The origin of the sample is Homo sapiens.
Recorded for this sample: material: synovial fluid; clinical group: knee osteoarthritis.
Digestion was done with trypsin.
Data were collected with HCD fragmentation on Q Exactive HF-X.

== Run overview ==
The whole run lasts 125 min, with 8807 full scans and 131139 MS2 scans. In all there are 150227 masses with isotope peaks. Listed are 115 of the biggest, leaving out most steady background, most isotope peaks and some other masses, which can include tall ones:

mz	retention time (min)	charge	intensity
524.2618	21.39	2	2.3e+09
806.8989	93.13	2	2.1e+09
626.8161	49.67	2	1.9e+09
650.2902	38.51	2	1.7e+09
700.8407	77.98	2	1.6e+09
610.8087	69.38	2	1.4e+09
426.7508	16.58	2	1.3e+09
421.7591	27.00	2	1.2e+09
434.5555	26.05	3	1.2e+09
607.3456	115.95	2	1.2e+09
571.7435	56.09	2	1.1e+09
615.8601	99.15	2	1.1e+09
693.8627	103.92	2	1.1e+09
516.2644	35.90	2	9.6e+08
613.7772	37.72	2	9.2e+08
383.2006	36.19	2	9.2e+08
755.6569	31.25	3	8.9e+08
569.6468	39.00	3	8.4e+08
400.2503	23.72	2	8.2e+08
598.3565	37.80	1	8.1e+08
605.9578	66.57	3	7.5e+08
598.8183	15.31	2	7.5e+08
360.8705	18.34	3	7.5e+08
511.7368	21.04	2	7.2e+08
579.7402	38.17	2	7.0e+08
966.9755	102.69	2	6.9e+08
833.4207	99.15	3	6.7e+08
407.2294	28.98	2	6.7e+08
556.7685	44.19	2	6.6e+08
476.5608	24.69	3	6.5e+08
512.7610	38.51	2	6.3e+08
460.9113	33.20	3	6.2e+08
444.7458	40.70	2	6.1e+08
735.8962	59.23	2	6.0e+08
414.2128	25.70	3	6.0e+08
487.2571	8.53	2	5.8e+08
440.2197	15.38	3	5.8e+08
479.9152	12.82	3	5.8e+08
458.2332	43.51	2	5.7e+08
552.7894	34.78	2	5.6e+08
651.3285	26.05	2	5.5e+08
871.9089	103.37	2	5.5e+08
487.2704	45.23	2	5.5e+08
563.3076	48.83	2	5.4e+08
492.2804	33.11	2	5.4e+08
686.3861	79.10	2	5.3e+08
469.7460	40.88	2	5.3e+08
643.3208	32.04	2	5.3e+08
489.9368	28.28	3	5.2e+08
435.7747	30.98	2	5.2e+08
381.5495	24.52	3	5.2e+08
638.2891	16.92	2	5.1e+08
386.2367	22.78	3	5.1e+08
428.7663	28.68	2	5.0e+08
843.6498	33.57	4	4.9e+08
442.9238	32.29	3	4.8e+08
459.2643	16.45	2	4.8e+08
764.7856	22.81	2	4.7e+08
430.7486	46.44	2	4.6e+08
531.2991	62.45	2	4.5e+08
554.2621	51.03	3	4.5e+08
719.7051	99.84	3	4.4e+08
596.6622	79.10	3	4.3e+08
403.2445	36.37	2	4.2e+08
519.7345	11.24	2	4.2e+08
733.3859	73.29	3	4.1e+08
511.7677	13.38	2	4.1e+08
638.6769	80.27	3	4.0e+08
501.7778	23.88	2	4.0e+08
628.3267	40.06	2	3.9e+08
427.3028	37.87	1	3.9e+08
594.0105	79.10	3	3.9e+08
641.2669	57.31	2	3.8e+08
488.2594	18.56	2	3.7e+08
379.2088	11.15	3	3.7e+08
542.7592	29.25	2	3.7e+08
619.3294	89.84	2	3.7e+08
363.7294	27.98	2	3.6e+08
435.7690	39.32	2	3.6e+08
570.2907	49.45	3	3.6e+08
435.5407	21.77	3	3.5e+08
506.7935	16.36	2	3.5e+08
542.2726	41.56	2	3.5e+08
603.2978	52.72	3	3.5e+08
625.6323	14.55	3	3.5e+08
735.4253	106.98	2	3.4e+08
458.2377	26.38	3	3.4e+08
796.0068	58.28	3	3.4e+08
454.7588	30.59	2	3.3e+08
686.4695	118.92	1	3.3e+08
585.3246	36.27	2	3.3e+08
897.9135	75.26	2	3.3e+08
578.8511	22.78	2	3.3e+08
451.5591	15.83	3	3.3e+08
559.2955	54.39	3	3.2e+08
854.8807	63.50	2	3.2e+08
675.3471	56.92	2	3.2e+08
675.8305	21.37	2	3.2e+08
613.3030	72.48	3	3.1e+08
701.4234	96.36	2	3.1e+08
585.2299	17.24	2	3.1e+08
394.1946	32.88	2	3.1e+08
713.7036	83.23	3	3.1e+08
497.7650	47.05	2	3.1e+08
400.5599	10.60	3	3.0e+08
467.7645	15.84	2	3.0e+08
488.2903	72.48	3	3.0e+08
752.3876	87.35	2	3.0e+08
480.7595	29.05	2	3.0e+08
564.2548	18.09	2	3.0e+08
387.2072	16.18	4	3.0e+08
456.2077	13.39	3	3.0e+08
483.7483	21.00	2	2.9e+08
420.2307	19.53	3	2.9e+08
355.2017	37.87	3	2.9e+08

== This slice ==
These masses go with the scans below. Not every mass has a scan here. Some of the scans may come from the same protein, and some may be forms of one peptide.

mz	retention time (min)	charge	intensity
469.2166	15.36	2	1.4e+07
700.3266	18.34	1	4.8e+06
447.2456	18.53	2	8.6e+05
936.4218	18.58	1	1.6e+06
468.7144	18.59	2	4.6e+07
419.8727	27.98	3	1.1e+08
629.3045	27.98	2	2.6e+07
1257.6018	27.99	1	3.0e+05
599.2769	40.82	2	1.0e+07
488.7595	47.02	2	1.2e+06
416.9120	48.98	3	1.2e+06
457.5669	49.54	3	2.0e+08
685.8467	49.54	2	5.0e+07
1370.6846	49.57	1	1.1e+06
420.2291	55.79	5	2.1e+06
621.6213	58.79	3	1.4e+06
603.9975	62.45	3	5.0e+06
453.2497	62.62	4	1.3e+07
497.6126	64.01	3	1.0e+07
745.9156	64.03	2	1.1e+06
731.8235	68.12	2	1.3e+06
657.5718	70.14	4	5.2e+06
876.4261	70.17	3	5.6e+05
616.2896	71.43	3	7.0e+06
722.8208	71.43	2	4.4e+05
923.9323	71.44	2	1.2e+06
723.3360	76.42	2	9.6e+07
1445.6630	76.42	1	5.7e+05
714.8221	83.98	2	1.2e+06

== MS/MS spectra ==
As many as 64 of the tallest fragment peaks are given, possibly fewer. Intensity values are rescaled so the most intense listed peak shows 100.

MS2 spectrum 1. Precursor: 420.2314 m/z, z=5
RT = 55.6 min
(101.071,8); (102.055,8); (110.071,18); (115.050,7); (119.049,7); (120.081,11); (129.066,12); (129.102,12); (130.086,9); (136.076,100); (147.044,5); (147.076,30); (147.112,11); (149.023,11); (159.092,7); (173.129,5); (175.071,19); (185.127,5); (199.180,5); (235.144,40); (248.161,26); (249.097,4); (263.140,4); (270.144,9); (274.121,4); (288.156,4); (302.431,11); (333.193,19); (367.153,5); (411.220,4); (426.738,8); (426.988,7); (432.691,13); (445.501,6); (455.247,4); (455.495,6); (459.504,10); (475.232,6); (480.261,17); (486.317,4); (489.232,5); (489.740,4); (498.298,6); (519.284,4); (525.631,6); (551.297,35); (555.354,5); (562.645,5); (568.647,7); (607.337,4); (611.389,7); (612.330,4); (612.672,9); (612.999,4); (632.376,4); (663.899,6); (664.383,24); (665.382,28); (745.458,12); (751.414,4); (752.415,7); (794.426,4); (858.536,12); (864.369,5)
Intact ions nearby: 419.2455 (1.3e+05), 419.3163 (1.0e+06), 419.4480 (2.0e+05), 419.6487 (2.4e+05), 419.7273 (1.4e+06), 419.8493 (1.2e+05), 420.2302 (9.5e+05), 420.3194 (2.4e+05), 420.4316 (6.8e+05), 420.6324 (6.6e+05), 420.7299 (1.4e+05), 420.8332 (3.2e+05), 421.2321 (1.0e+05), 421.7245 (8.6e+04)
Fragment annotation: 147.112 y1 +K | 248.161 y2 +T | 519.284 y4 +RD | 632.376 y5 +L | 745.458 y6 +I | 858.536 y7 +L | 486.317 y8²⁺ +L | 663.899 y11²⁺ +FAH | 612.330 y16³⁺ | 263.140 b2 +YV | 129.102 y1-H2O | 130.086 y1-NH3 | 235.144 a2 | 101.071 immonium Q | 102.055 immonium E | 110.071 immonium H | 120.081 immonium F | 136.076 immonium Y
Top candidate: YVGGQEHFAHLLILRDTK - confident

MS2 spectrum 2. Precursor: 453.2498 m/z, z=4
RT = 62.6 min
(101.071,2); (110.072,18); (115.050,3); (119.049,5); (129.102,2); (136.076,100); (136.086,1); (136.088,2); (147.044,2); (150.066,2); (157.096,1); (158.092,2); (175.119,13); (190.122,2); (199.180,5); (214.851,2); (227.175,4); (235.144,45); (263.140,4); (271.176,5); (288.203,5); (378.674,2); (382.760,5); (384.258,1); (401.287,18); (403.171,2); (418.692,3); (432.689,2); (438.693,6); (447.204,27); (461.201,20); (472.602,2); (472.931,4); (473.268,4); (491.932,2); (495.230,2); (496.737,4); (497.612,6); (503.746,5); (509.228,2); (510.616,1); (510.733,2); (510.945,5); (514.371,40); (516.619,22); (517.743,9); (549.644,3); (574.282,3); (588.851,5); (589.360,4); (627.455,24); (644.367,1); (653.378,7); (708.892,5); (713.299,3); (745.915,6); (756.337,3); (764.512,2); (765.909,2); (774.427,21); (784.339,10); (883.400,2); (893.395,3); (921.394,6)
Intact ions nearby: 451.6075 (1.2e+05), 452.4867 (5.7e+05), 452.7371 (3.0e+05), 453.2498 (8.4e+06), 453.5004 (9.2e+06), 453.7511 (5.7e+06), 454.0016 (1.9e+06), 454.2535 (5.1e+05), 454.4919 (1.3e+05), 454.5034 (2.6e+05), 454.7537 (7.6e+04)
Fragment annotation: 175.119 y1 +R | 288.203 y2 +L | 401.287 y3 +I | 514.371 y4 +L | 627.455 y5 +L | 764.512 y6 +H | 382.760 y6²⁺ | 588.851 y9²⁺ +H(+57.02)FA | 653.378 y10²⁺ +E | 745.915 y12²⁺ +GQ | 497.612 y12³⁺ | 774.427 y13²⁺ +G | 516.619 y13³⁺ | 549.644 y14³⁺ +V | 263.140 b2 +YV | 158.092 y1-NH3 | 271.176 y2-NH3 | 384.258 y3-NH3 | 644.367 y10-H2O²⁺ | 708.892 y11-NH3²⁺ | 765.909 y13-NH3²⁺ | 235.144 a2 | 115.050 internal GG | 129.102 internal VG-CO | 157.096 internal VG | 199.180 internal LL-CO | 227.175 internal LL | 101.071 immonium Q | 110.072 immonium H | 136.076 immonium Y
Top candidate: YVGGQEH(+57.02)FAHLLILR - likely

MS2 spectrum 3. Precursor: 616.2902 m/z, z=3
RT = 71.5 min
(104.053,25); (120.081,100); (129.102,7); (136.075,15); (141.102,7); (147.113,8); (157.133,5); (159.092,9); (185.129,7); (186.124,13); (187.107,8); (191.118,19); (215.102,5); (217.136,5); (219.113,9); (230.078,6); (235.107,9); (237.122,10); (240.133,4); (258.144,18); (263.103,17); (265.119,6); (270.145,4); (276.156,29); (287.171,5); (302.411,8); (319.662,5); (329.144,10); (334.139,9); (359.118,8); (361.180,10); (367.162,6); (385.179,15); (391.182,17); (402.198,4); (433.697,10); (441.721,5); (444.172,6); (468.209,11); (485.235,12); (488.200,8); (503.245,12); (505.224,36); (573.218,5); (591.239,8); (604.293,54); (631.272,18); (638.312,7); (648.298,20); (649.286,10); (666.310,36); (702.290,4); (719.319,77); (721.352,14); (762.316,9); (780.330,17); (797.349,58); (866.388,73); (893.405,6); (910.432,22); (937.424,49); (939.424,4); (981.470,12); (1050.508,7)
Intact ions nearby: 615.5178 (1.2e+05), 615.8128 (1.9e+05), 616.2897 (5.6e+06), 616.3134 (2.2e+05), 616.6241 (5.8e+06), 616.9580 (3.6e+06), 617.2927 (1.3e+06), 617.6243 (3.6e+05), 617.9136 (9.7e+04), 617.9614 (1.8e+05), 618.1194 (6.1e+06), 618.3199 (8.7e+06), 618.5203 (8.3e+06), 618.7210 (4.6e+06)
Fragment annotation: 147.113 y1 +K | 276.156 y2 +E | 391.182 y3 +D | 505.224 y4 +N | 604.293 y5 +V | 719.319 y6 +D | 866.388 y7 +F | 433.697 y7²⁺ | 937.424 y8 +A | 1050.508 y9 +L | 402.198 b3 +DTK(+57.02) | 503.245 b4 +T | 666.310 b5 +Y | 797.349 b6 +M | 910.432 b7 +L | 981.470 b8 +A | 129.102 y1-H2O | 258.144 y2-H2O | 488.200 y4-NH3 | 702.290 y6-NH3 | 485.235 b4-H2O | 648.298 b5-H2O | 649.286 b5-NH3 | 780.330 b6-NH3 | 893.405 b7-NH3 | 638.312 a5 | 157.133 internal LA-CO | 185.129 internal LA | 187.107 internal DV-CO | 191.118 internal AF-CO | 215.102 internal DV | 219.113 internal AF | 230.078 internal ND | 235.107 internal FD-CO | 237.122 internal TY-CO | 263.103 internal FD | 265.119 internal TY | 287.171 internal TK(+57.02) | 329.144 internal DVN | 334.139 internal AFD | 359.118 internal NDE | 444.172 internal DVND | 104.053 immonium M | 120.081 immonium F | 136.075 immonium Y
Top candidate: DTK(+57.02)TYMLAFDVNDEK - possible; (+57.02)-DTKTYMLAFDVNDEK - unlikely
These differ only in where the modification sits.

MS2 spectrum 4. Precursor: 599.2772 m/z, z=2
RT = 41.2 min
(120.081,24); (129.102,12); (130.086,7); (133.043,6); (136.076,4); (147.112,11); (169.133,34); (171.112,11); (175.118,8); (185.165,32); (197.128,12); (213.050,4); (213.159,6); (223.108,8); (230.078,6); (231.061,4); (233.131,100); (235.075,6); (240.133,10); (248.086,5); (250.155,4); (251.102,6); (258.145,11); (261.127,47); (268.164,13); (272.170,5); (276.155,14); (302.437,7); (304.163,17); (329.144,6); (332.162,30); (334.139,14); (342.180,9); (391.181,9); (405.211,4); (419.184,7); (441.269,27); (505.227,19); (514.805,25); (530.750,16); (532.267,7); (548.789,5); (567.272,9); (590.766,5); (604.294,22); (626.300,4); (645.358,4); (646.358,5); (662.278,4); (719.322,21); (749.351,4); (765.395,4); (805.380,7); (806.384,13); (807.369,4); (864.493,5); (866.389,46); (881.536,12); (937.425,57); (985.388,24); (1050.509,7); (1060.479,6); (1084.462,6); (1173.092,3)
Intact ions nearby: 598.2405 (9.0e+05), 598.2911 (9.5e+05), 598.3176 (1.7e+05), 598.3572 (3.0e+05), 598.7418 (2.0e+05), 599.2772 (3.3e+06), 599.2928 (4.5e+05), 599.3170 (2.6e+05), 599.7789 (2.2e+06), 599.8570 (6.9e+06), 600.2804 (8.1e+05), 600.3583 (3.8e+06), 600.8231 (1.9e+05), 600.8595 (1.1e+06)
Fragment annotation: 147.112 y1 +K | 276.155 y2 +E | 391.181 y3 +D | 505.227 y4 +N | 604.294 y5 +V | 719.322 y6 +D | 866.389 y7 +F | 937.425 y8 +A | 1050.509 y9 +L | 261.127 b2 +M(+15.99)L | 332.162 b3 +A | 807.369 b7 | 129.102 y1-H2O | 130.086 y1-NH3 | 258.145 y2-H2O | 197.128 b2-CH4SO | 268.164 b3-CH4SO | 233.131 a2 | 590.766 parent-NH3²⁺ | 230.078 internal ND | 329.144 internal DVN | 334.139 internal AFD | 120.081 immonium F
Top candidate: M(+15.99)LAFDVNDEK - confident

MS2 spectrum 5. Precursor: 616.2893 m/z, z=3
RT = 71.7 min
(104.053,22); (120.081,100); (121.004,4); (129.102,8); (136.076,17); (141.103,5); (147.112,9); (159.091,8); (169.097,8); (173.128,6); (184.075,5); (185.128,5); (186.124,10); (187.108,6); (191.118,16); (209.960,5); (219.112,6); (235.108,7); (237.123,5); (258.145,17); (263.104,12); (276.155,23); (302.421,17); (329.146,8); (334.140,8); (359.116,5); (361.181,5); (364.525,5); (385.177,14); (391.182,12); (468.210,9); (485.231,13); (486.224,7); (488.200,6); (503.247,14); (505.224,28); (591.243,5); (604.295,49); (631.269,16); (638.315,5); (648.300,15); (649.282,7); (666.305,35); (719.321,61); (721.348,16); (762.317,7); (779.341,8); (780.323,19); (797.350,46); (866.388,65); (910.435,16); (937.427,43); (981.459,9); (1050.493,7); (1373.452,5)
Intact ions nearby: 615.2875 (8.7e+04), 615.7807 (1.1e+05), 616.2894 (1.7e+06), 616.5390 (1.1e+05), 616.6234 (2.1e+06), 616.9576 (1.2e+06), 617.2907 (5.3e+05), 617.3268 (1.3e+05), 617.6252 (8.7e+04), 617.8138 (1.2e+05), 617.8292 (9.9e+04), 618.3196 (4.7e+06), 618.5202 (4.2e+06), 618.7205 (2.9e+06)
Against scan 4, this peptide measures about 649.31 Da heavier. Recurring here: scan 4's y1, y2, y3, y4, y5, y6, y7 and y8. Moved by the same mass: that scan's b2 to 910.435 (b7 here), b3 to 981.459 (b8 here).
Fragment annotation: 147.112 y1 +K | 276.155 y2 +E | 391.182 y3 +D | 505.224 y4 +N | 604.295 y5 +V | 719.321 y6 +D | 866.388 y7 +F | 937.427 y8 +A | 503.247 b4 | 666.305 b5 +Y | 797.350 b6 +M | 910.435 b7 +L | 981.459 b8 +A | 129.102 y1-H2O | 258.145 y2-H2O | 488.200 y4-NH3 | 485.231 b4-H2O | 486.224 b4-NH3 | 648.300 b5-H2O | 649.282 b5-NH3 | 779.341 b6-H2O | 780.323 b6-NH3 | 638.315 a5 | 185.128 internal LA | 191.118 internal AF-CO | 219.112 internal AF | 235.108 internal FD-CO | 263.104 internal FD | 329.146 internal DVN | 334.140 internal AFD | 104.053 immonium M | 120.081 immonium F | 136.076 immonium Y
Top candidate: DTK(+57.02)TYMLAFDVNDEK - possible; (+57.02)-DTKTYMLAFDVNDEK - unlikely
These differ only in where the modification sits.

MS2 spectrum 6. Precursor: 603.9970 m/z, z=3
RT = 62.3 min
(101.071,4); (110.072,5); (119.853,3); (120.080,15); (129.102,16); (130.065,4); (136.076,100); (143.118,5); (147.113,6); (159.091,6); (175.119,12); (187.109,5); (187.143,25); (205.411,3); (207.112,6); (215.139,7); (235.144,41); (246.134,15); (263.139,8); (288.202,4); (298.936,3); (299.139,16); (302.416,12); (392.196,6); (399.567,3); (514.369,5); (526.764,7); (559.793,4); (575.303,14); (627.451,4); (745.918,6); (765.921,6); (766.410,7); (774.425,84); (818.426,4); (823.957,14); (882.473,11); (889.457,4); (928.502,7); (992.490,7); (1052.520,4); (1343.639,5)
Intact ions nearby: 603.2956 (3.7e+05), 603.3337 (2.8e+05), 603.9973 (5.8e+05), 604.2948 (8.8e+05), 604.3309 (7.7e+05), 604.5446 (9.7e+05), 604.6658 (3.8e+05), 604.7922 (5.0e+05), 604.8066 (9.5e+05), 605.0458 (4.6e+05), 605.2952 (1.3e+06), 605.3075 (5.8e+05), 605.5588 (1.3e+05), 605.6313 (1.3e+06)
Fragment annotation: 175.119 y1 +R | 288.202 y2 +L | 514.369 y4 +LI | 627.451 y5 +L | 745.918 y12²⁺ | 774.425 y13²⁺ +G | 823.957 y14²⁺ +V | 263.139 b2 +YV | 818.426 b14²⁺ | 765.921 y13-NH3²⁺ | 235.144 a2 | 101.071 immonium Q | 110.072 immonium H | 120.080 immonium F | 136.076 immonium Y
Top candidate: YVGGQEHFAH(+57.02)LLILR - unlikely; YVGGQEH(+57.02)FAHLLILR - unlikely; YVGGQE(+57.02)HFAHLLILR - unlikely
These differ only in where the modification sits.

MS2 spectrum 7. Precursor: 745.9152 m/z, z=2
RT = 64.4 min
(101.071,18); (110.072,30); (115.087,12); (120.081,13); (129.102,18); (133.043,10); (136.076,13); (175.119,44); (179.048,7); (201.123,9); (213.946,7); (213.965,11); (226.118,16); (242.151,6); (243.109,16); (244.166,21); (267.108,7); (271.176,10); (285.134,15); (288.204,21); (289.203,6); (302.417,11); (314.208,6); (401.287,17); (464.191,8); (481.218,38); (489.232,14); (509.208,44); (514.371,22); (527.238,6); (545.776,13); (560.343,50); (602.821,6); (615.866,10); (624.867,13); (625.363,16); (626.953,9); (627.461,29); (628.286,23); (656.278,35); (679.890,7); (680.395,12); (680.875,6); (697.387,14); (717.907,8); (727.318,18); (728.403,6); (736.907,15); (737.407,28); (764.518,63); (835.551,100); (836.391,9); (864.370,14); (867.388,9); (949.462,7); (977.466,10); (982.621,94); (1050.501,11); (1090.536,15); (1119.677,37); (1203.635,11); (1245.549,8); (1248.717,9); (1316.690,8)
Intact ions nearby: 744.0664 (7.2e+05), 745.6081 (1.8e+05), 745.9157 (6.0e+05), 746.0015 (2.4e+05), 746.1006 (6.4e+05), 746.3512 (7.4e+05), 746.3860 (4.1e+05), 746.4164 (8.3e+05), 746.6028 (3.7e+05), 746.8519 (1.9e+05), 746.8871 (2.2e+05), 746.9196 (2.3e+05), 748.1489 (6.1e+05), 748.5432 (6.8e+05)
Fragment annotation: 175.119 y1 +R | 288.204 y2 +L | 401.287 y3 +I | 514.371 y4 +L | 627.461 y5 +L | 764.518 y6 +H | 835.551 y7 +A | 982.621 y8 +F | 1119.677 y9 +H | 560.343 y9²⁺ | 1248.717 y10 +E | 624.867 y10²⁺ | 243.109 b3 +GGQ | 509.208 b5 +EH | 656.278 b6 +F | 727.318 b7 +A | 864.370 b8 +H | 977.466 b9 +L | 489.232 b9²⁺ | 1090.536 b10 +L | 545.776 b10²⁺ | 1203.635 b11 +I | 271.176 y2-NH3 | 615.866 y10-H2O²⁺ | 679.890 y11-H2O²⁺ | 481.218 a5 | 628.286 a6 | 949.462 a9 | 736.907 parent-H2O²⁺ | 737.407 parent-NH3²⁺ | 267.108 internal EH | 285.134 internal HF | 101.071 immonium Q | 110.072 immonium H | 120.081 immonium F | 625.363 y10²⁺+i
Top candidate: GGQEHFAHLLILR - confident

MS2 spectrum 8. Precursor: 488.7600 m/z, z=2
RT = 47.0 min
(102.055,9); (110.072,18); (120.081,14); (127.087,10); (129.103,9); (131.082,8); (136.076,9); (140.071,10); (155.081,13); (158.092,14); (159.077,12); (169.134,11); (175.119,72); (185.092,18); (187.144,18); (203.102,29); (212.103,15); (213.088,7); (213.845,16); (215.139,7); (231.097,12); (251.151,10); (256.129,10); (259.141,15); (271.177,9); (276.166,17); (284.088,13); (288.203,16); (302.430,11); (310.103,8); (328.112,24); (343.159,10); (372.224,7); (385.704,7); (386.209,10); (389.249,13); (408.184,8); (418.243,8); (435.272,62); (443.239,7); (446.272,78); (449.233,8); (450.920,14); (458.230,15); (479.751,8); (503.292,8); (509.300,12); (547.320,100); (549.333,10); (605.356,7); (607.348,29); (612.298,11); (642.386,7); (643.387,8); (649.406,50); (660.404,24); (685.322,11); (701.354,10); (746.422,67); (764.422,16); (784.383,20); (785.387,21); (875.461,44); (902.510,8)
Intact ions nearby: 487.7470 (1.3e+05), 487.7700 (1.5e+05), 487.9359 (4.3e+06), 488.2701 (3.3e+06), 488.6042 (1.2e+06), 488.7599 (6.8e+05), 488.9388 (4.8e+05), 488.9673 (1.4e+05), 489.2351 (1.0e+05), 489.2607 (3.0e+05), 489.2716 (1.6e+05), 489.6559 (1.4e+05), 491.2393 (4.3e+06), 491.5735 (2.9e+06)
Fragment annotation: 175.119 y1 +R | 288.203 y2 +L | 435.272 y3 +F | 649.406 y5 +TI | 746.422 y6 +D(-18.01) | 875.461 y7 +E | 231.097 b2 +TE | 328.112 b3 +D(-18.01) | 158.092 y1-NH3 | 271.177 y2-NH3 | 418.243 y3-NH3 | 213.088 b2-H2O | 310.103 b3-H2O | 784.383 b7-H2O | 203.102 a2 | 479.751 parent-H2O²⁺ | 102.055 immonium E | 120.081 immonium F
Top candidate: TED(-18.01)TIFLR - probable

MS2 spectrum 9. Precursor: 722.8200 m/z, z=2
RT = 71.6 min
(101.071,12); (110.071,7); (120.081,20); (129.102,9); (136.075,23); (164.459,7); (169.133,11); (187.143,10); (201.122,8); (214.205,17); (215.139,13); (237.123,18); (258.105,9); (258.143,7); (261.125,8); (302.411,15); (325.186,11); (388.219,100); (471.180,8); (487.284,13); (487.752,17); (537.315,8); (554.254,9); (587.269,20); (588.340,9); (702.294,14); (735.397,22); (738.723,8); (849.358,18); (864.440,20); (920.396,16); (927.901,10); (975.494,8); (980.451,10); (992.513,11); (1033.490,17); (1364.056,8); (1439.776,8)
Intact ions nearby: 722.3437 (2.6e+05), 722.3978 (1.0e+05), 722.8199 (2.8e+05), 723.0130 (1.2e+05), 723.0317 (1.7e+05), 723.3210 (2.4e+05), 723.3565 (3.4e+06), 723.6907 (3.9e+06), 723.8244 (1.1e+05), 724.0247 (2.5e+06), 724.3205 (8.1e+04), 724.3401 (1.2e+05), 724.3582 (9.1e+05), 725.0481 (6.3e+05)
Fragment annotation: 587.269 y5 | 702.294 y6 +D | 849.358 y7 +F | 920.396 y8 +A | 1033.490 y9 +L | 129.102 y1-H2O | 258.143 y2-H2O | 471.180 y4-NH3 | 237.123 a2 | 120.081 immonium F | 136.075 immonium Y
Top candidate: TYM(+15.99)LAFDVN(-17.03)DEK - possible

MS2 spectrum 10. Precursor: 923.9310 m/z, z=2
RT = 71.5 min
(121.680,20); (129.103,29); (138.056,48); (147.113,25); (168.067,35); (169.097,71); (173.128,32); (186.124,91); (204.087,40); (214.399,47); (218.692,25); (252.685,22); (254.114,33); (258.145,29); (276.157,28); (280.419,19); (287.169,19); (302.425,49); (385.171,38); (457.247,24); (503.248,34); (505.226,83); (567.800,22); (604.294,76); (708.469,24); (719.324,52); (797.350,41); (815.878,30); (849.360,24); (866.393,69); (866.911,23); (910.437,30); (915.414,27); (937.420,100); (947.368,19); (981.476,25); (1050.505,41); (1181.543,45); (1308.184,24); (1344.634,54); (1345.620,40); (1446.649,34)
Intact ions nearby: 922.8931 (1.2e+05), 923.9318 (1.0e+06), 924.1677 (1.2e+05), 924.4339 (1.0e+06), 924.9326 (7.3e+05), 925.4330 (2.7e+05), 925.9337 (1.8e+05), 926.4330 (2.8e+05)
Relative to scan 4, the neutral mass is about 649.31 Da heavier. Recurring here: scan 4's y1, y2, y4, y5, y6, y7, y8 and y9. Moved by the same mass: that scan's b2 to 910.437 (b7 here), b3 to 981.476 (b8 here).
Fragment annotation: 147.113 y1 +K | 276.157 y2 +E | 505.226 y4 +ND | 604.294 y5 +V | 719.324 y6 +D | 866.393 y7 +F | 937.420 y8 +A | 1050.505 y9 +L | 1181.543 y10 +M | 1344.634 y11 +Y | 815.878 y13²⁺ +K(+57.02)T | 503.248 b4 | 797.350 b6 +YM | 910.437 b7 +L | 981.476 b8 +A | 129.103 y1-H2O | 258.145 y2-H2O | 849.360 y7-NH3 | 385.171 b3-NH3 | 915.414 parent-NH3²⁺
Top candidate: DTK(+57.02)TYMLAFDVNDEK - likely; D(+57.02)TKTYMLAFDVNDEK - unlikely
These differ only in where the modification sits.

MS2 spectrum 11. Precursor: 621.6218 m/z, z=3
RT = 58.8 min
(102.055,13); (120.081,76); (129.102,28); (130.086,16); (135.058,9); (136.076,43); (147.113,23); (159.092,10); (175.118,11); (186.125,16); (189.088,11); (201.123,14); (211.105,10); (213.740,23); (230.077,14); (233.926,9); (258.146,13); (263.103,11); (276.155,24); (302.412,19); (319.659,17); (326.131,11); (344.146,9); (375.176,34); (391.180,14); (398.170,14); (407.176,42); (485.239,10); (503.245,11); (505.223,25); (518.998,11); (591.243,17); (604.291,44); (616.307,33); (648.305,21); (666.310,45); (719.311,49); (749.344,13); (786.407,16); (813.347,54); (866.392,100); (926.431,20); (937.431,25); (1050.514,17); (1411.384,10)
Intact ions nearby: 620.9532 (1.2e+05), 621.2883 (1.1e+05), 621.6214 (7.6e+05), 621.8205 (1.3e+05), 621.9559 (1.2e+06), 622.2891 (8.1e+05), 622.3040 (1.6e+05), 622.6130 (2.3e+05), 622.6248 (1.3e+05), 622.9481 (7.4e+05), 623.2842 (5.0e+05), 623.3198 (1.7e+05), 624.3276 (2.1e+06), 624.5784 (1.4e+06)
Fragment annotation: 147.113 y1 +K | 276.155 y2 +E | 391.180 y3 +D | 505.223 y4 +N | 604.291 y5 +V | 719.311 y6 +D | 866.392 y7 +F | 937.431 y8 +A | 1050.514 y9 +L | 503.245 b4 | 666.310 b5 +Y | 813.347 b6 +M(+15.99) | 407.176 b6²⁺ | 926.431 b7 +L | 129.102 y1-H2O | 130.086 y1-NH3 | 258.146 y2-H2O | 485.239 b4-H2O | 648.305 b5-H2O | 749.344 b6-CH4SO | 398.170 b6-H2O²⁺ | 230.077 internal ND | 263.103 internal FD | 102.055 immonium E | 120.081 immonium F | 136.076 immonium Y
Top candidate: (+57.02)-DTKTYM(+15.99)LAFDVNDEK - unlikely; DTK(+57.02)TYM(+15.99)LAFDVNDEK - unlikely
These differ only in where the modification sits.

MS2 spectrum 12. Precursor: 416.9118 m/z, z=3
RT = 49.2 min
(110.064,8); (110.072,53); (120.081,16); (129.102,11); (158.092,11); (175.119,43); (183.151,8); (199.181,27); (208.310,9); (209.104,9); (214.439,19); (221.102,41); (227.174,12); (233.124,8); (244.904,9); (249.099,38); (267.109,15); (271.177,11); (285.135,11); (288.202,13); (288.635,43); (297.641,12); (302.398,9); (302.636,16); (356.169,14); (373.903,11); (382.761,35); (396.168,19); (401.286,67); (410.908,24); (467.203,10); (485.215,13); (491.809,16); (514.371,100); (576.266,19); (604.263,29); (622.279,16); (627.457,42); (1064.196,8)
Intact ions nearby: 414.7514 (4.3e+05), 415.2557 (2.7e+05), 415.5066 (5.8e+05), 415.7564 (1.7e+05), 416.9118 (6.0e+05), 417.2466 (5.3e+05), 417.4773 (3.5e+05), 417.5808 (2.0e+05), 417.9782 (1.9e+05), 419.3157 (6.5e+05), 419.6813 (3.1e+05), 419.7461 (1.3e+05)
Compared with scan 7, this peptide measures about 242.10 Da lighter. The peaks in common include scan 7's y1, y2, y3, y4 and y5. Shifted by that mass: scan 7's b5 to 267.109 (b2 here), b7 to 485.215 (b4 here), b8 to 622.279 (b5 here).
Fragment annotation: 175.119 y1 +R | 288.202 y2 +L | 401.286 y3 +I | 514.371 y4 +L | 627.457 y5 +L | 382.761 y6²⁺ +H | 491.809 y8²⁺ +FA | 267.109 b2 +EH | 485.215 b4 +FA | 622.279 b5 +H | 158.092 y1-NH3 | 271.177 y2-NH3 | 249.099 b2-H2O | 396.168 b3-H2O | 467.203 b4-H2O | 604.263 b5-H2O | 302.636 b5-H2O²⁺ | 410.908 parent-H2O³⁺ | 199.181 internal LL-CO | 209.104 internal AH | 227.174 internal LL | 285.135 internal HF | 356.169 internal HFA | 110.072 immonium H | 120.081 immonium F
Top candidate: EHFAHLLILR - confident

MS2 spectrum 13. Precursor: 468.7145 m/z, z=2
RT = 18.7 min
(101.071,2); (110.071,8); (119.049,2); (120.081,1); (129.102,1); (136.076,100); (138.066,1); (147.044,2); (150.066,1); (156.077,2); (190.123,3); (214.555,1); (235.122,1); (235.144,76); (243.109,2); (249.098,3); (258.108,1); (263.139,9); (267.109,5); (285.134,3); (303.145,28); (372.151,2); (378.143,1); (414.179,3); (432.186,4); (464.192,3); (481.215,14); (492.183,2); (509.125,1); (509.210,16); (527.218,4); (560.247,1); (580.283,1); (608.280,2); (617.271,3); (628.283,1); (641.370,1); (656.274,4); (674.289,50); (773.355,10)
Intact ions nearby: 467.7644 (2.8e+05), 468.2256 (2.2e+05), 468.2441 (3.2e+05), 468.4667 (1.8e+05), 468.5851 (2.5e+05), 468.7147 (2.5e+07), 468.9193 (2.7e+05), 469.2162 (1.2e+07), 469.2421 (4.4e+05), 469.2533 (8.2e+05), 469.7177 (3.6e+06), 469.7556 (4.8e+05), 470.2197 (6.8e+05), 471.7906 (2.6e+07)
Fragment annotation: 303.145 y2 +HF | 432.186 y3 +E | 560.247 y4 +Q | 617.271 y5 +G | 674.289 y6 +G | 773.355 y7 +V | 263.139 b2 +YV | 285.134 y2-H2O | 414.179 y3-H2O | 656.274 y6-H2O | 235.144 a2 | 243.109 internal GGQ | 249.098 internal EH-H2O | 258.108 internal QE | 267.109 internal EH | 372.151 internal GGQE | 101.071 immonium Q | 110.071 immonium H | 120.081 immonium F | 136.076 immonium Y
Top candidate: YVGGQEHF - confident

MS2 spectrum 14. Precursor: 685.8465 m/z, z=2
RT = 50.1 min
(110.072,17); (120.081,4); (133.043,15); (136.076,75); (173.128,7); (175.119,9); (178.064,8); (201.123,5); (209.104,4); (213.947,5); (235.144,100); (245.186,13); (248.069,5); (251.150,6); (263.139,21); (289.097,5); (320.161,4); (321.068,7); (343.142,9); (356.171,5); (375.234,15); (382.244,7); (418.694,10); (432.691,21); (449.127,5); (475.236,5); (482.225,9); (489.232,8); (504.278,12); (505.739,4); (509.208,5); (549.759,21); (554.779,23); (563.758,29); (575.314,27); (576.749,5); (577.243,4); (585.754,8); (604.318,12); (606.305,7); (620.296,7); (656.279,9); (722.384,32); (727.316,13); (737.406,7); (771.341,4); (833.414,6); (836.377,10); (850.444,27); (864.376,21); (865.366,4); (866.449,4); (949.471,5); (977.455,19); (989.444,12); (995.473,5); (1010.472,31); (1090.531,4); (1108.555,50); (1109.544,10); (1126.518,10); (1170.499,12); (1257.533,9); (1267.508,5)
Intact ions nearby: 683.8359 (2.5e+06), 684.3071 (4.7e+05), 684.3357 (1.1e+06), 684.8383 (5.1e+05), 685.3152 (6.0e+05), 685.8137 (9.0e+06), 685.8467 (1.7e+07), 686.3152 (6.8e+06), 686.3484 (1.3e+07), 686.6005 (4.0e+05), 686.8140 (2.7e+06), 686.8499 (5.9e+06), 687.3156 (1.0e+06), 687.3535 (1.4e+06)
Compared with scan 13, the neutral mass is about 434.26 Da heavier. Recurring here: scan 13's b2. Shifted by that mass: scan 13's y2 to 737.406 (y6 here), y3 to 866.449 (y7 here), y6 to 1108.555 (y10 here).
Fragment annotation: 245.186 y2 +LL | 382.244 y3 +H | 737.406 y6 +HFA | 866.449 y7 +E | 1108.555 y10 +GGQ | 554.779 y10²⁺ | 604.318 y11²⁺ +V | 263.139 b2 +YV | 320.161 b3 +G | 771.341 b7 | 989.444 b9 +FA | 1126.518 b10 +H | 563.758 b10²⁺ | 620.296 b11²⁺ +L | 1090.531 y10-H2O | 235.144 a2 | 209.104 internal AH | 251.150 internal HL | 356.171 internal HFA | 110.072 immonium H | 120.081 immonium F | 136.076 immonium Y
Top candidate: YVGGQEHFAHLL - confident

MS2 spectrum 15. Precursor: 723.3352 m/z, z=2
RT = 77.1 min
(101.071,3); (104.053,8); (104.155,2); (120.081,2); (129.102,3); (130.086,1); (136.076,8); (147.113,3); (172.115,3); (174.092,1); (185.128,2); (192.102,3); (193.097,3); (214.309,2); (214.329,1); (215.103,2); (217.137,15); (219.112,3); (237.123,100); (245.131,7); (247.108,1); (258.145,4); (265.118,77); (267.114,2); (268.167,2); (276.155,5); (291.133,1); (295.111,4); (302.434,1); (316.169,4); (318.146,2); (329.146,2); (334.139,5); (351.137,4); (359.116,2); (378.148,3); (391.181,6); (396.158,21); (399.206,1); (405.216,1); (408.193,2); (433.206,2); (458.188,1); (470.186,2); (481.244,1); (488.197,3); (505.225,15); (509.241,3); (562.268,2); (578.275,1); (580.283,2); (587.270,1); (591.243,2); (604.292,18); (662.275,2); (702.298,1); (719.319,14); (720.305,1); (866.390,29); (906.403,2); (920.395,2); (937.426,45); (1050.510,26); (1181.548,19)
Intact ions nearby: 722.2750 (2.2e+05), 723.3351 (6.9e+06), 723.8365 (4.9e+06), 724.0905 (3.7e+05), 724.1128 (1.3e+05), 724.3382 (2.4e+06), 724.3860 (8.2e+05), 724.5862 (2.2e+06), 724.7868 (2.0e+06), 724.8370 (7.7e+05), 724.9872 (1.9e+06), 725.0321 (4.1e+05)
Compared with scan 4, the neutral mass is about 248.12 Da heavier. Recurring here: that scan's y2, y3, y4, y5, y6, y7, y8 and y9. Shifted by that mass: scan 4's b2 to 509.241 (b4 here), b3 to 580.283 (b5 here).
Fragment annotation: 147.113 y1 +K | 276.155 y2 +E | 391.181 y3 +D | 505.225 y4 +N | 604.292 y5 +V | 719.319 y6 +D | 866.390 y7 +F | 937.426 y8 +A | 1050.510 y9 +L | 1181.548 y10 +M | 265.118 b2 +TY | 396.158 b3 +M | 509.241 b4 +L | 580.283 b5 +A | 129.102 y1-H2O | 130.086 y1-NH3 | 258.145 y2-H2O | 488.197 y4-NH3 | 587.270 y5-NH3 | 702.298 y6-NH3 | 920.395 y8-NH3 | 247.108 b2-H2O | 378.148 b3-H2O | 562.268 b5-H2O | 237.123 a2 | 481.244 a4 | 185.128 internal LA | 215.103 internal DV | 217.137 internal ML-CO | 219.112 internal AF | 245.131 internal ML | 267.114 internal YM-CO | 295.111 internal YM | 316.169 internal MLA | 329.146 internal DVN | 334.139 internal AFD | 359.116 internal NDE | 408.193 internal YML | 433.206 internal AFDV | 458.188 internal VNDE | 104.053 immonium M | 120.081 immonium F | 136.076 immonium Y
Top candidate: TYMLAFDVNDEK - confident

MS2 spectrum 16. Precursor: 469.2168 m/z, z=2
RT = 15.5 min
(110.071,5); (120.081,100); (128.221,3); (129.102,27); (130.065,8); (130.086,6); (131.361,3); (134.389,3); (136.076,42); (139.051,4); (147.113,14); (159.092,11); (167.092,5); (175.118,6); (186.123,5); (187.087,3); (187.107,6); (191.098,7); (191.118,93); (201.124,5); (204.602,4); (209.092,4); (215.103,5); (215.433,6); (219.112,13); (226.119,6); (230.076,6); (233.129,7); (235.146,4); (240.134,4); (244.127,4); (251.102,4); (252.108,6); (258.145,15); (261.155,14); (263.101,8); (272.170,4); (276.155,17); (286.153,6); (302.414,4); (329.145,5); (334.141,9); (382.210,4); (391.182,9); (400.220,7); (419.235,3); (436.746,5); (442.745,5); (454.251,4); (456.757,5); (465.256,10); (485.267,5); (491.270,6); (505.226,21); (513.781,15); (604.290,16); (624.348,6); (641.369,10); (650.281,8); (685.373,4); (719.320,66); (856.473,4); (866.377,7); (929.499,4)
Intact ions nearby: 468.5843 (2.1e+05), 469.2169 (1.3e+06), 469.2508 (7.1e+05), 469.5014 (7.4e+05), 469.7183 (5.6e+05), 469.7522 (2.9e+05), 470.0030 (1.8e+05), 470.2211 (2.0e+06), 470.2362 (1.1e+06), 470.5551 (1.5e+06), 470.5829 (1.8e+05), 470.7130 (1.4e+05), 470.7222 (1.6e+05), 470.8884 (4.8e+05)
Against scan 15, this peptide measures about 508.24 Da lighter. The peaks in common include scan 15's y1, y2, y3, y4, y5, y6 and y7.
Fragment annotation: 147.113 y1 +K | 276.155 y2 +E | 391.182 y3 +D | 505.226 y4 +N | 604.290 y5 +V | 719.320 y6 +D | 866.377 y7 +F | 219.112 b2 +AF | 334.141 b3 +D | 129.102 y1-H2O | 130.086 y1-NH3 | 258.145 y2-H2O | 191.118 a2 | 187.107 internal DV-CO | 215.103 internal DV | 230.076 internal ND | 263.101 internal FD | 329.145 internal DVN | 120.081 immonium F
Top candidate: AFDVNDEK - confident

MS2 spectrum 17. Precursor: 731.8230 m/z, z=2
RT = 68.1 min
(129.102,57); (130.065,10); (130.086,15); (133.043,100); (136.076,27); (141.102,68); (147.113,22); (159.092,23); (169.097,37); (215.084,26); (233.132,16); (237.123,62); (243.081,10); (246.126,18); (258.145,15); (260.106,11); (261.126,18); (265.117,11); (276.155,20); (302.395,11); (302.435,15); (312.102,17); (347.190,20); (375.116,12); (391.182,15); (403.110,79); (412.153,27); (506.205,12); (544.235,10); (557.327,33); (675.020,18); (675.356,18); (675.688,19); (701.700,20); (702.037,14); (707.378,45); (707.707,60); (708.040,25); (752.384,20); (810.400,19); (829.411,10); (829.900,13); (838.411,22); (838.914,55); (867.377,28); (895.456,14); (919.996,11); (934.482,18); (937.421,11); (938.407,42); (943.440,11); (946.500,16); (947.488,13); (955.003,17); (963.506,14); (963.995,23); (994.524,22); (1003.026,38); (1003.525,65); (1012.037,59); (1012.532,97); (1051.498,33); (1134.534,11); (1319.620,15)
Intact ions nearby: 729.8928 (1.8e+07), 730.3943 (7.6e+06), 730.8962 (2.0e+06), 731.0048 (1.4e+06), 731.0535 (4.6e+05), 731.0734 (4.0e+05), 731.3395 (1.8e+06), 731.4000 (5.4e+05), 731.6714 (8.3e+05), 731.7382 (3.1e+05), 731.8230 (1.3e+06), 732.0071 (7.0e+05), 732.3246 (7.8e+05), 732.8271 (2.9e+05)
Compared with scan 15, the neutral mass is about 16.98 Da heavier. The peaks in common include scan 15's b2, y1, y2 and y3.
Fragment annotation: 147.113 y1 +K | 276.155 y2 +E | 391.182 y3 +D | 506.205 y4 +N(+0.98) | 867.377 y7 +FDV | 938.407 y8 +A | 1051.498 y9 +L | 265.117 b2 +TY | 412.153 b3 +M(+15.99) | 129.102 y1-H2O | 130.086 y1-NH3 | 258.145 y2-H2O | 1134.534 y10-CH4SO | 237.123 a2 | 136.076 immonium Y
Top candidate: TYM(+15.99)LAFDVN(+0.98)DEK - confident

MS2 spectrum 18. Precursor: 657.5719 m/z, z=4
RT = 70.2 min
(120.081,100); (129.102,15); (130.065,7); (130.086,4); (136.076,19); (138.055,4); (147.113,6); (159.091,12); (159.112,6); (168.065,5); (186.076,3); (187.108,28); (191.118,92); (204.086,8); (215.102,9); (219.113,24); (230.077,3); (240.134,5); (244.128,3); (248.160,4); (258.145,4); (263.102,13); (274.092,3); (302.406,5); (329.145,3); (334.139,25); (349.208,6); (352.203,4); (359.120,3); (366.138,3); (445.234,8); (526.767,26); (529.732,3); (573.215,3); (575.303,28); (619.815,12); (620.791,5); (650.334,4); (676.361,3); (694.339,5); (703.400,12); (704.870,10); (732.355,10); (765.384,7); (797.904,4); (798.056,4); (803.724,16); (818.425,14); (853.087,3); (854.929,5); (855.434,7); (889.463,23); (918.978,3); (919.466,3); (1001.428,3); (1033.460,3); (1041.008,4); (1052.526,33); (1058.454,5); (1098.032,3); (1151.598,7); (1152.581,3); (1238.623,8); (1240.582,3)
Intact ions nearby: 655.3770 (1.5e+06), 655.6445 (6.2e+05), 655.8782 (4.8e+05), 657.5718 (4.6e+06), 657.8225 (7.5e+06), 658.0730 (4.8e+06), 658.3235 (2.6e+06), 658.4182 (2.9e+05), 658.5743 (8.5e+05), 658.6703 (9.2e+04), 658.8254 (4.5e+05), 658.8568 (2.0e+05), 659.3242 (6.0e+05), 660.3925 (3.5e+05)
Compared with scan 16, this peptide measures about 1689.84 Da heavier. Recurring here: scan 16's b2, b3 and y1.
Fragment annotation: 147.113 y1 +K | 248.160 y2 +T | 349.208 y3 +T | 575.303 y5 +PE | 703.400 y6 +K | 352.203 y6²⁺ | 818.425 y7 +D | 889.463 y8 +A | 445.234 y8²⁺ | 1052.526 y9 +Y | 526.767 y9²⁺ | 1151.598 y10 +V | 1238.623 y11 +S | 619.815 y11²⁺ | 676.361 y12²⁺ +L | 704.870 y13²⁺ +G | 797.904 y14²⁺ +W | 854.929 y15²⁺ +N | 918.978 y16²⁺ +K | 1041.008 y18²⁺ +DE | 694.339 y18³⁺ | 1098.032 y19²⁺ +N | 732.355 y19³⁺ | 765.384 y20³⁺ +V | 803.724 y21³⁺ +D | 219.113 b2 +AF | 334.139 b3 +D | 1033.460 b9 | 129.102 y1-H2O | 130.086 y1-NH3 | 191.118 a2 | 159.112 internal SV-CO | 187.108 internal SV | 215.102 internal DV | 230.077 internal ND | 240.134 internal EK-H2O | 244.128 internal DK | 258.145 internal EK | 263.102 internal FD | 329.145 internal DVN | 359.120 internal NDE | 120.081 immonium F | 136.076 immonium Y | 159.091 immonium W | 855.434 y15²⁺+i
Top candidate: AFDVNDEKNWGLSVYADKPETTK - confident

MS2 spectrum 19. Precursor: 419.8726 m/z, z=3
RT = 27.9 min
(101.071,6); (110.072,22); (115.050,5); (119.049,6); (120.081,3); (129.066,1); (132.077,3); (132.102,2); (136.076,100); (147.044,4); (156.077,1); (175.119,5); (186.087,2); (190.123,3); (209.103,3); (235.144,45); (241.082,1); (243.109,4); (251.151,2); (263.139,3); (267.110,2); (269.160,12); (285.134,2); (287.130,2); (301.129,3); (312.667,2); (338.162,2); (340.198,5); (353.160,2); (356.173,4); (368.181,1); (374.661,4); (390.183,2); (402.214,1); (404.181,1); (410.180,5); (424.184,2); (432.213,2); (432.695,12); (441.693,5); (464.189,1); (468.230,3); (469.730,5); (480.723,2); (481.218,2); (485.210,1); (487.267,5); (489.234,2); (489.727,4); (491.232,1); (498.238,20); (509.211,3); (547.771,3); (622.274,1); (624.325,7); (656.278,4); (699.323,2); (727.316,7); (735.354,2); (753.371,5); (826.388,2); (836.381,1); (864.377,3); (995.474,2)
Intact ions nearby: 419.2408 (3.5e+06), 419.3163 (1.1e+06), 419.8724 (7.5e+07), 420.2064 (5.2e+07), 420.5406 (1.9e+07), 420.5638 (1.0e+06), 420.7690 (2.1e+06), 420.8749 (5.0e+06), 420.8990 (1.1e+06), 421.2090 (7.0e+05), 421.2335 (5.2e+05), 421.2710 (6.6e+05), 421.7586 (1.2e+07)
Relative to scan 14, this peptide measures about 113.08 Da lighter. The peaks in common include scan 14's b2. Shifted by that mass: scan 14's y2 to 132.102 (y1 here), y3 to 269.160 (y2 here), y6 to 624.325 (y5 here), y7 to 753.371 (y6 here), y10 to 995.474 (y9 here).
Fragment annotation: 132.102 y1 +L | 269.160 y2 +H | 340.198 y3 +A | 487.267 y4 +F | 624.325 y5 +H | 312.667 y5²⁺ | 753.371 y6 +E | 469.730 y8²⁺ +GQ | 995.474 y9 +G | 498.238 y9²⁺ | 547.771 y10²⁺ +V | 263.139 b2 +YV | 251.151 y2-H2O | 735.354 y6-H2O | 368.181 y6-H2O²⁺ | 432.213 y7-H2O²⁺ | 489.234 y9-H2O²⁺ | 489.727 y9-NH3²⁺ | 235.144 a2 | 115.050 internal GG | 186.087 internal GQ | 209.103 internal AH | 243.109 internal GGQ | 267.110 internal EH | 285.134 internal HF | 356.173 internal HFA | 101.071 immonium Q | 110.072 immonium H | 120.081 immonium F | 136.076 immonium Y
Top candidate: YVGGQEHFAHL - confident

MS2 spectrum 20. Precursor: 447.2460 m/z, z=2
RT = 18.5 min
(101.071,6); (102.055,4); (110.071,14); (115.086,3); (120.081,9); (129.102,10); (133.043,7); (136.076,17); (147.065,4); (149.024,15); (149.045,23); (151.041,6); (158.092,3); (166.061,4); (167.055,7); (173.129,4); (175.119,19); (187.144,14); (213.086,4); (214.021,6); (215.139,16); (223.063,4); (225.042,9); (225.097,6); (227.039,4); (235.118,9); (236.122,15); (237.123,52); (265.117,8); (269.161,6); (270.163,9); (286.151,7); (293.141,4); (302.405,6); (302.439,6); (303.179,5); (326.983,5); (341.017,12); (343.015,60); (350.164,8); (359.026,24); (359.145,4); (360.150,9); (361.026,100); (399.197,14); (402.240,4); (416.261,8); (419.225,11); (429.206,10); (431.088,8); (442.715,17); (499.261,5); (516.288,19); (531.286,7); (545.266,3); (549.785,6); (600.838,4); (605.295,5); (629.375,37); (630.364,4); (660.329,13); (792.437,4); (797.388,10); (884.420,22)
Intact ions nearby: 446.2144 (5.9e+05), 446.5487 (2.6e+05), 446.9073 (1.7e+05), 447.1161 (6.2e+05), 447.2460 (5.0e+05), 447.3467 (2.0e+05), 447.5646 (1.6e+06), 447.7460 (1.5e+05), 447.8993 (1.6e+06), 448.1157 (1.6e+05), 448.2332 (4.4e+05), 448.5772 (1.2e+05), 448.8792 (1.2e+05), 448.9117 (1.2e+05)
Fragment annotation: 175.119 y1 +R | 303.179 y2 +Q | 402.240 y3 +V | 516.288 y4 +N | 629.375 y5 +L | 792.437 y6 +Y | 265.117 b2 +TY | 158.092 y1-NH3 | 286.151 y2-NH3 | 499.261 y4-NH3 | 237.123 a2 | 101.071 immonium Q | 136.076 immonium Y
Top candidate: TYLNVQR - confident

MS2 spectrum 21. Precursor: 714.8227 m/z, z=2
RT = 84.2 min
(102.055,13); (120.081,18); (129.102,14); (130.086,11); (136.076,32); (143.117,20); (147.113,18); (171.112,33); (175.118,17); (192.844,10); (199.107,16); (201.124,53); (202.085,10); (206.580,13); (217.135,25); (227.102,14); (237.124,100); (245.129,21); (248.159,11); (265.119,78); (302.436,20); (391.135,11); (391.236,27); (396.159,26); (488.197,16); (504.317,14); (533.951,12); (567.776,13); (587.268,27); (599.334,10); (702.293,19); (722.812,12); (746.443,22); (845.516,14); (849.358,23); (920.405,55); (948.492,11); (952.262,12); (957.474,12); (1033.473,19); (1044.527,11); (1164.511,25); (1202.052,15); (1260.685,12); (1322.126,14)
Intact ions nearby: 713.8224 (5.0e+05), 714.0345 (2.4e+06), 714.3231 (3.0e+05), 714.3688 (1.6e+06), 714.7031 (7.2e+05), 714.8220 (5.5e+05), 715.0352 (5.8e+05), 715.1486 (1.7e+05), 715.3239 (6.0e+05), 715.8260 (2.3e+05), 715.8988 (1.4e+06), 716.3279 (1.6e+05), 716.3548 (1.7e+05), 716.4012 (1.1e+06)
Against scan 15, the neutral mass is about 17.02 Da lighter. Recurring here: that scan's b2, b3 and y1. Shifted by that mass: scan 15's y4 to 488.197, y5 to 587.268, y6 to 702.293, y7 to 849.358, y8 to 920.405.
Fragment annotation: 147.113 y1 +K | 488.197 y4 +N(-17.03)DE | 587.268 y5 +V | 702.293 y6 +D | 849.358 y7 +F | 920.405 y8 +A | 1033.473 y9 +L | 1164.511 y10 +M | 265.119 b2 +TY | 396.159 b3 +M | 129.102 y1-H2O | 130.086 y1-NH3 | 237.124 a2 | 217.135 internal ML-CO | 245.129 internal ML | 102.055 immonium E | 120.081 immonium F | 136.076 immonium Y
Top candidate: TYMLAFDVN(-17.03)DEK - likely

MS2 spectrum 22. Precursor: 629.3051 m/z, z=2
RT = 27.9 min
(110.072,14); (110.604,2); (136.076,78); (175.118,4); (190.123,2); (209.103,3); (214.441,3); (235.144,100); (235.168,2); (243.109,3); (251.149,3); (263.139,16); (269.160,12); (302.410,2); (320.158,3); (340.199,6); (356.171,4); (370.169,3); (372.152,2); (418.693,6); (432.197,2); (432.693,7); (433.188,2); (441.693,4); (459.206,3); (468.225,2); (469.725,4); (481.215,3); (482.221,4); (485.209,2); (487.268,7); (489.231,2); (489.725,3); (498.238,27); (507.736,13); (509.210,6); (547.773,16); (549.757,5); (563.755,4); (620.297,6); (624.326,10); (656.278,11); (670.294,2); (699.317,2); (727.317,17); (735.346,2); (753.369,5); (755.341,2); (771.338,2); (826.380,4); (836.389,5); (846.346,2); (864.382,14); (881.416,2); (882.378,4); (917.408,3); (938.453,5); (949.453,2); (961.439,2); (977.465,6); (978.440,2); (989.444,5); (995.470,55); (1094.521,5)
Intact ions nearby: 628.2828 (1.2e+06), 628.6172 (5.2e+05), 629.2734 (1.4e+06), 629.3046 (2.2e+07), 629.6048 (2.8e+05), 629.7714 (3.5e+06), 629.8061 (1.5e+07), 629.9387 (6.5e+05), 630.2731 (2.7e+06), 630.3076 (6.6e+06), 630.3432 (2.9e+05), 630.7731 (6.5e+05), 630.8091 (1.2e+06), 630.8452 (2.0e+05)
The same neutral mass as scan 19, at another charge and at about the same time. The peaks in common include that scan's y3, y4, y5, y6, y8²⁺, y9, y9²⁺ and y10²⁺.
Fragment annotation: 269.160 y2 +HL | 340.199 y3 +A | 487.268 y4 +F | 624.326 y5 +H | 753.369 y6 +E | 881.416 y7 +Q | 938.453 y8 +G | 469.725 y8²⁺ | 995.470 y9 +G | 498.238 y9²⁺ | 1094.521 y10 +V | 547.773 y10²⁺ | 263.139 b2 +YV | 320.158 b3 +G | 771.338 b7 | 989.444 b9 +FA | 563.755 b10²⁺ +H | 251.149 y2-H2O | 735.346 y6-H2O | 977.465 y9-H2O | 978.440 y9-NH3 | 489.231 y9-H2O²⁺ | 489.725 y9-NH3²⁺ | 235.144 a2 | 620.297 parent-H2O²⁺ | 209.103 internal AH | 243.109 internal GGQ | 356.171 internal HFA | 372.152 internal GGQE | 110.072 immonium H | 136.076 immonium Y
Top candidate: YVGGQEHFAHL - confident

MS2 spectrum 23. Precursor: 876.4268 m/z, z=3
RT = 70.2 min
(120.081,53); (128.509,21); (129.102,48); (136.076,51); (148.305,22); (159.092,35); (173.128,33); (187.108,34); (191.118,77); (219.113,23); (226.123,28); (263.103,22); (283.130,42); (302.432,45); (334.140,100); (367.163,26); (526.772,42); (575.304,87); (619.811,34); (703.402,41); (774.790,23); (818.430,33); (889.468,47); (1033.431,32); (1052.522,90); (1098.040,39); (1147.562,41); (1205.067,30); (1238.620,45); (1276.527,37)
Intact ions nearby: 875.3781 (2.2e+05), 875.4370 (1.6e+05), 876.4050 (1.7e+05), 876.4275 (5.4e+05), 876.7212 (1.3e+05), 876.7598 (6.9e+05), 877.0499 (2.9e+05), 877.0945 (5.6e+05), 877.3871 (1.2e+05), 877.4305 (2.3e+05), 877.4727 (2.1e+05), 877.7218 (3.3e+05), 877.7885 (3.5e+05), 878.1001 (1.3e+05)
Same neutral mass as scan 18, in a different charge state and at about the same time. The peaks in common include that scan's y6, y7, y8, y9, y9²⁺, y11, y11²⁺ and y19²⁺.
Fragment annotation: 575.304 y5 | 703.402 y6 +K | 818.430 y7 +D | 889.468 y8 +A | 1052.522 y9 +Y | 526.772 y9²⁺ | 1238.620 y11 +SV | 619.811 y11²⁺ | 1098.040 y19²⁺ | 1147.562 y20²⁺ +V | 1205.067 y21²⁺ +D | 219.113 b2 +AF | 334.140 b3 +D | 129.102 y1-H2O | 191.118 a2 | 187.108 internal SV | 263.103 internal FD | 120.081 immonium F | 136.076 immonium Y | 159.092 immonium W
Top candidate: AFDVNDEKNWGLSVYADKPETTK - probable

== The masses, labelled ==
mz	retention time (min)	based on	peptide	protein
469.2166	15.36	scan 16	AFDVNDEK	ORM1
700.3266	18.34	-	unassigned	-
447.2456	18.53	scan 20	TYLNVQR	ORM1
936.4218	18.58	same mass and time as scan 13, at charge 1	YVGGQEHF	ORM1
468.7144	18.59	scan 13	YVGGQEHF	ORM1
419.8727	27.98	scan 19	YVGGQEHFAHL	ORM1
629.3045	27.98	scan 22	YVGGQEHFAHL	ORM1
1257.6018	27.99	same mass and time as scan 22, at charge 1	YVGGQEHFAHL	ORM1
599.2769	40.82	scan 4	M(+15.99)LAFDVNDEK	ORM1
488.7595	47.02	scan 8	TED(-18.01)TIFLR	ORM1 (or a close relative)
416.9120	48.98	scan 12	EHFAHLLILR	ORM1
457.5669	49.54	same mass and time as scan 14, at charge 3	YVGGQEHFAHLL	ORM1
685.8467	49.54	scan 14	YVGGQEHFAHLL	ORM1
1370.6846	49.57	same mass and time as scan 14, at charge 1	YVGGQEHFAHLL	ORM1
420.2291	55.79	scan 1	YVGGQEHFAHLLILRDTK	ORM1
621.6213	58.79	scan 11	(+57.02)-DTKTYM(+15.99)LAFDVNDEK (only a guess)	ORM1, if the peptide is right
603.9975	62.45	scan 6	YVGGQEHFAH(+57.02)LLILR (only a guess)	ORM1, if the peptide is right
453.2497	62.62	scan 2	YVGGQEH(+57.02)FAHLLILR (uncertain)	ORM1, if the peptide is right
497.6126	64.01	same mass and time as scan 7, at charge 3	GGQEHFAHLLILR	ORM1
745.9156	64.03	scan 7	GGQEHFAHLLILR	ORM1
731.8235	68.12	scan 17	TYM(+15.99)LAFDVN(+0.98)DEK	ORM1
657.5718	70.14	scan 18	AFDVNDEKNWGLSVYADKPETTK	ORM1
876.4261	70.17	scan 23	AFDVNDEKNWGLSVYADKPETTK	ORM1
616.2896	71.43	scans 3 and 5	DTK(+57.02)TYMLAFDVNDEK (uncertain)	ORM1, if the peptide is right
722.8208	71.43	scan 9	TYM(+15.99)LAFDVN(-17.03)DEK (only a guess)	ORM1, if the peptide is right
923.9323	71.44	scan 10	DTK(+57.02)TYMLAFDVNDEK (uncertain)	ORM1, if the peptide is right
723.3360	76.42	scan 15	TYMLAFDVNDEK	ORM1
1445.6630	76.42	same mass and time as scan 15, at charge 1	TYMLAFDVNDEK	ORM1
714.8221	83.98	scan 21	TYMLAFDVN(-17.03)DEK (uncertain)	ORM1, if the peptide is right

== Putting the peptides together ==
- Scans 1, 4, 7, 8, 12, 13, 14, 15, 16, 17, 18, 19, 20, 22 and 23: 12 peptides of Alpha-1-acid glycoprotein 1 (ORM1, P02763). These scans cover residues 74-81, 95-101 and 109-153 of its 201 residues. 1 of the peptides could also come from a close relative. Scans 2, 3, 5, 6, 9, 10, 11 and 21 may belong here too.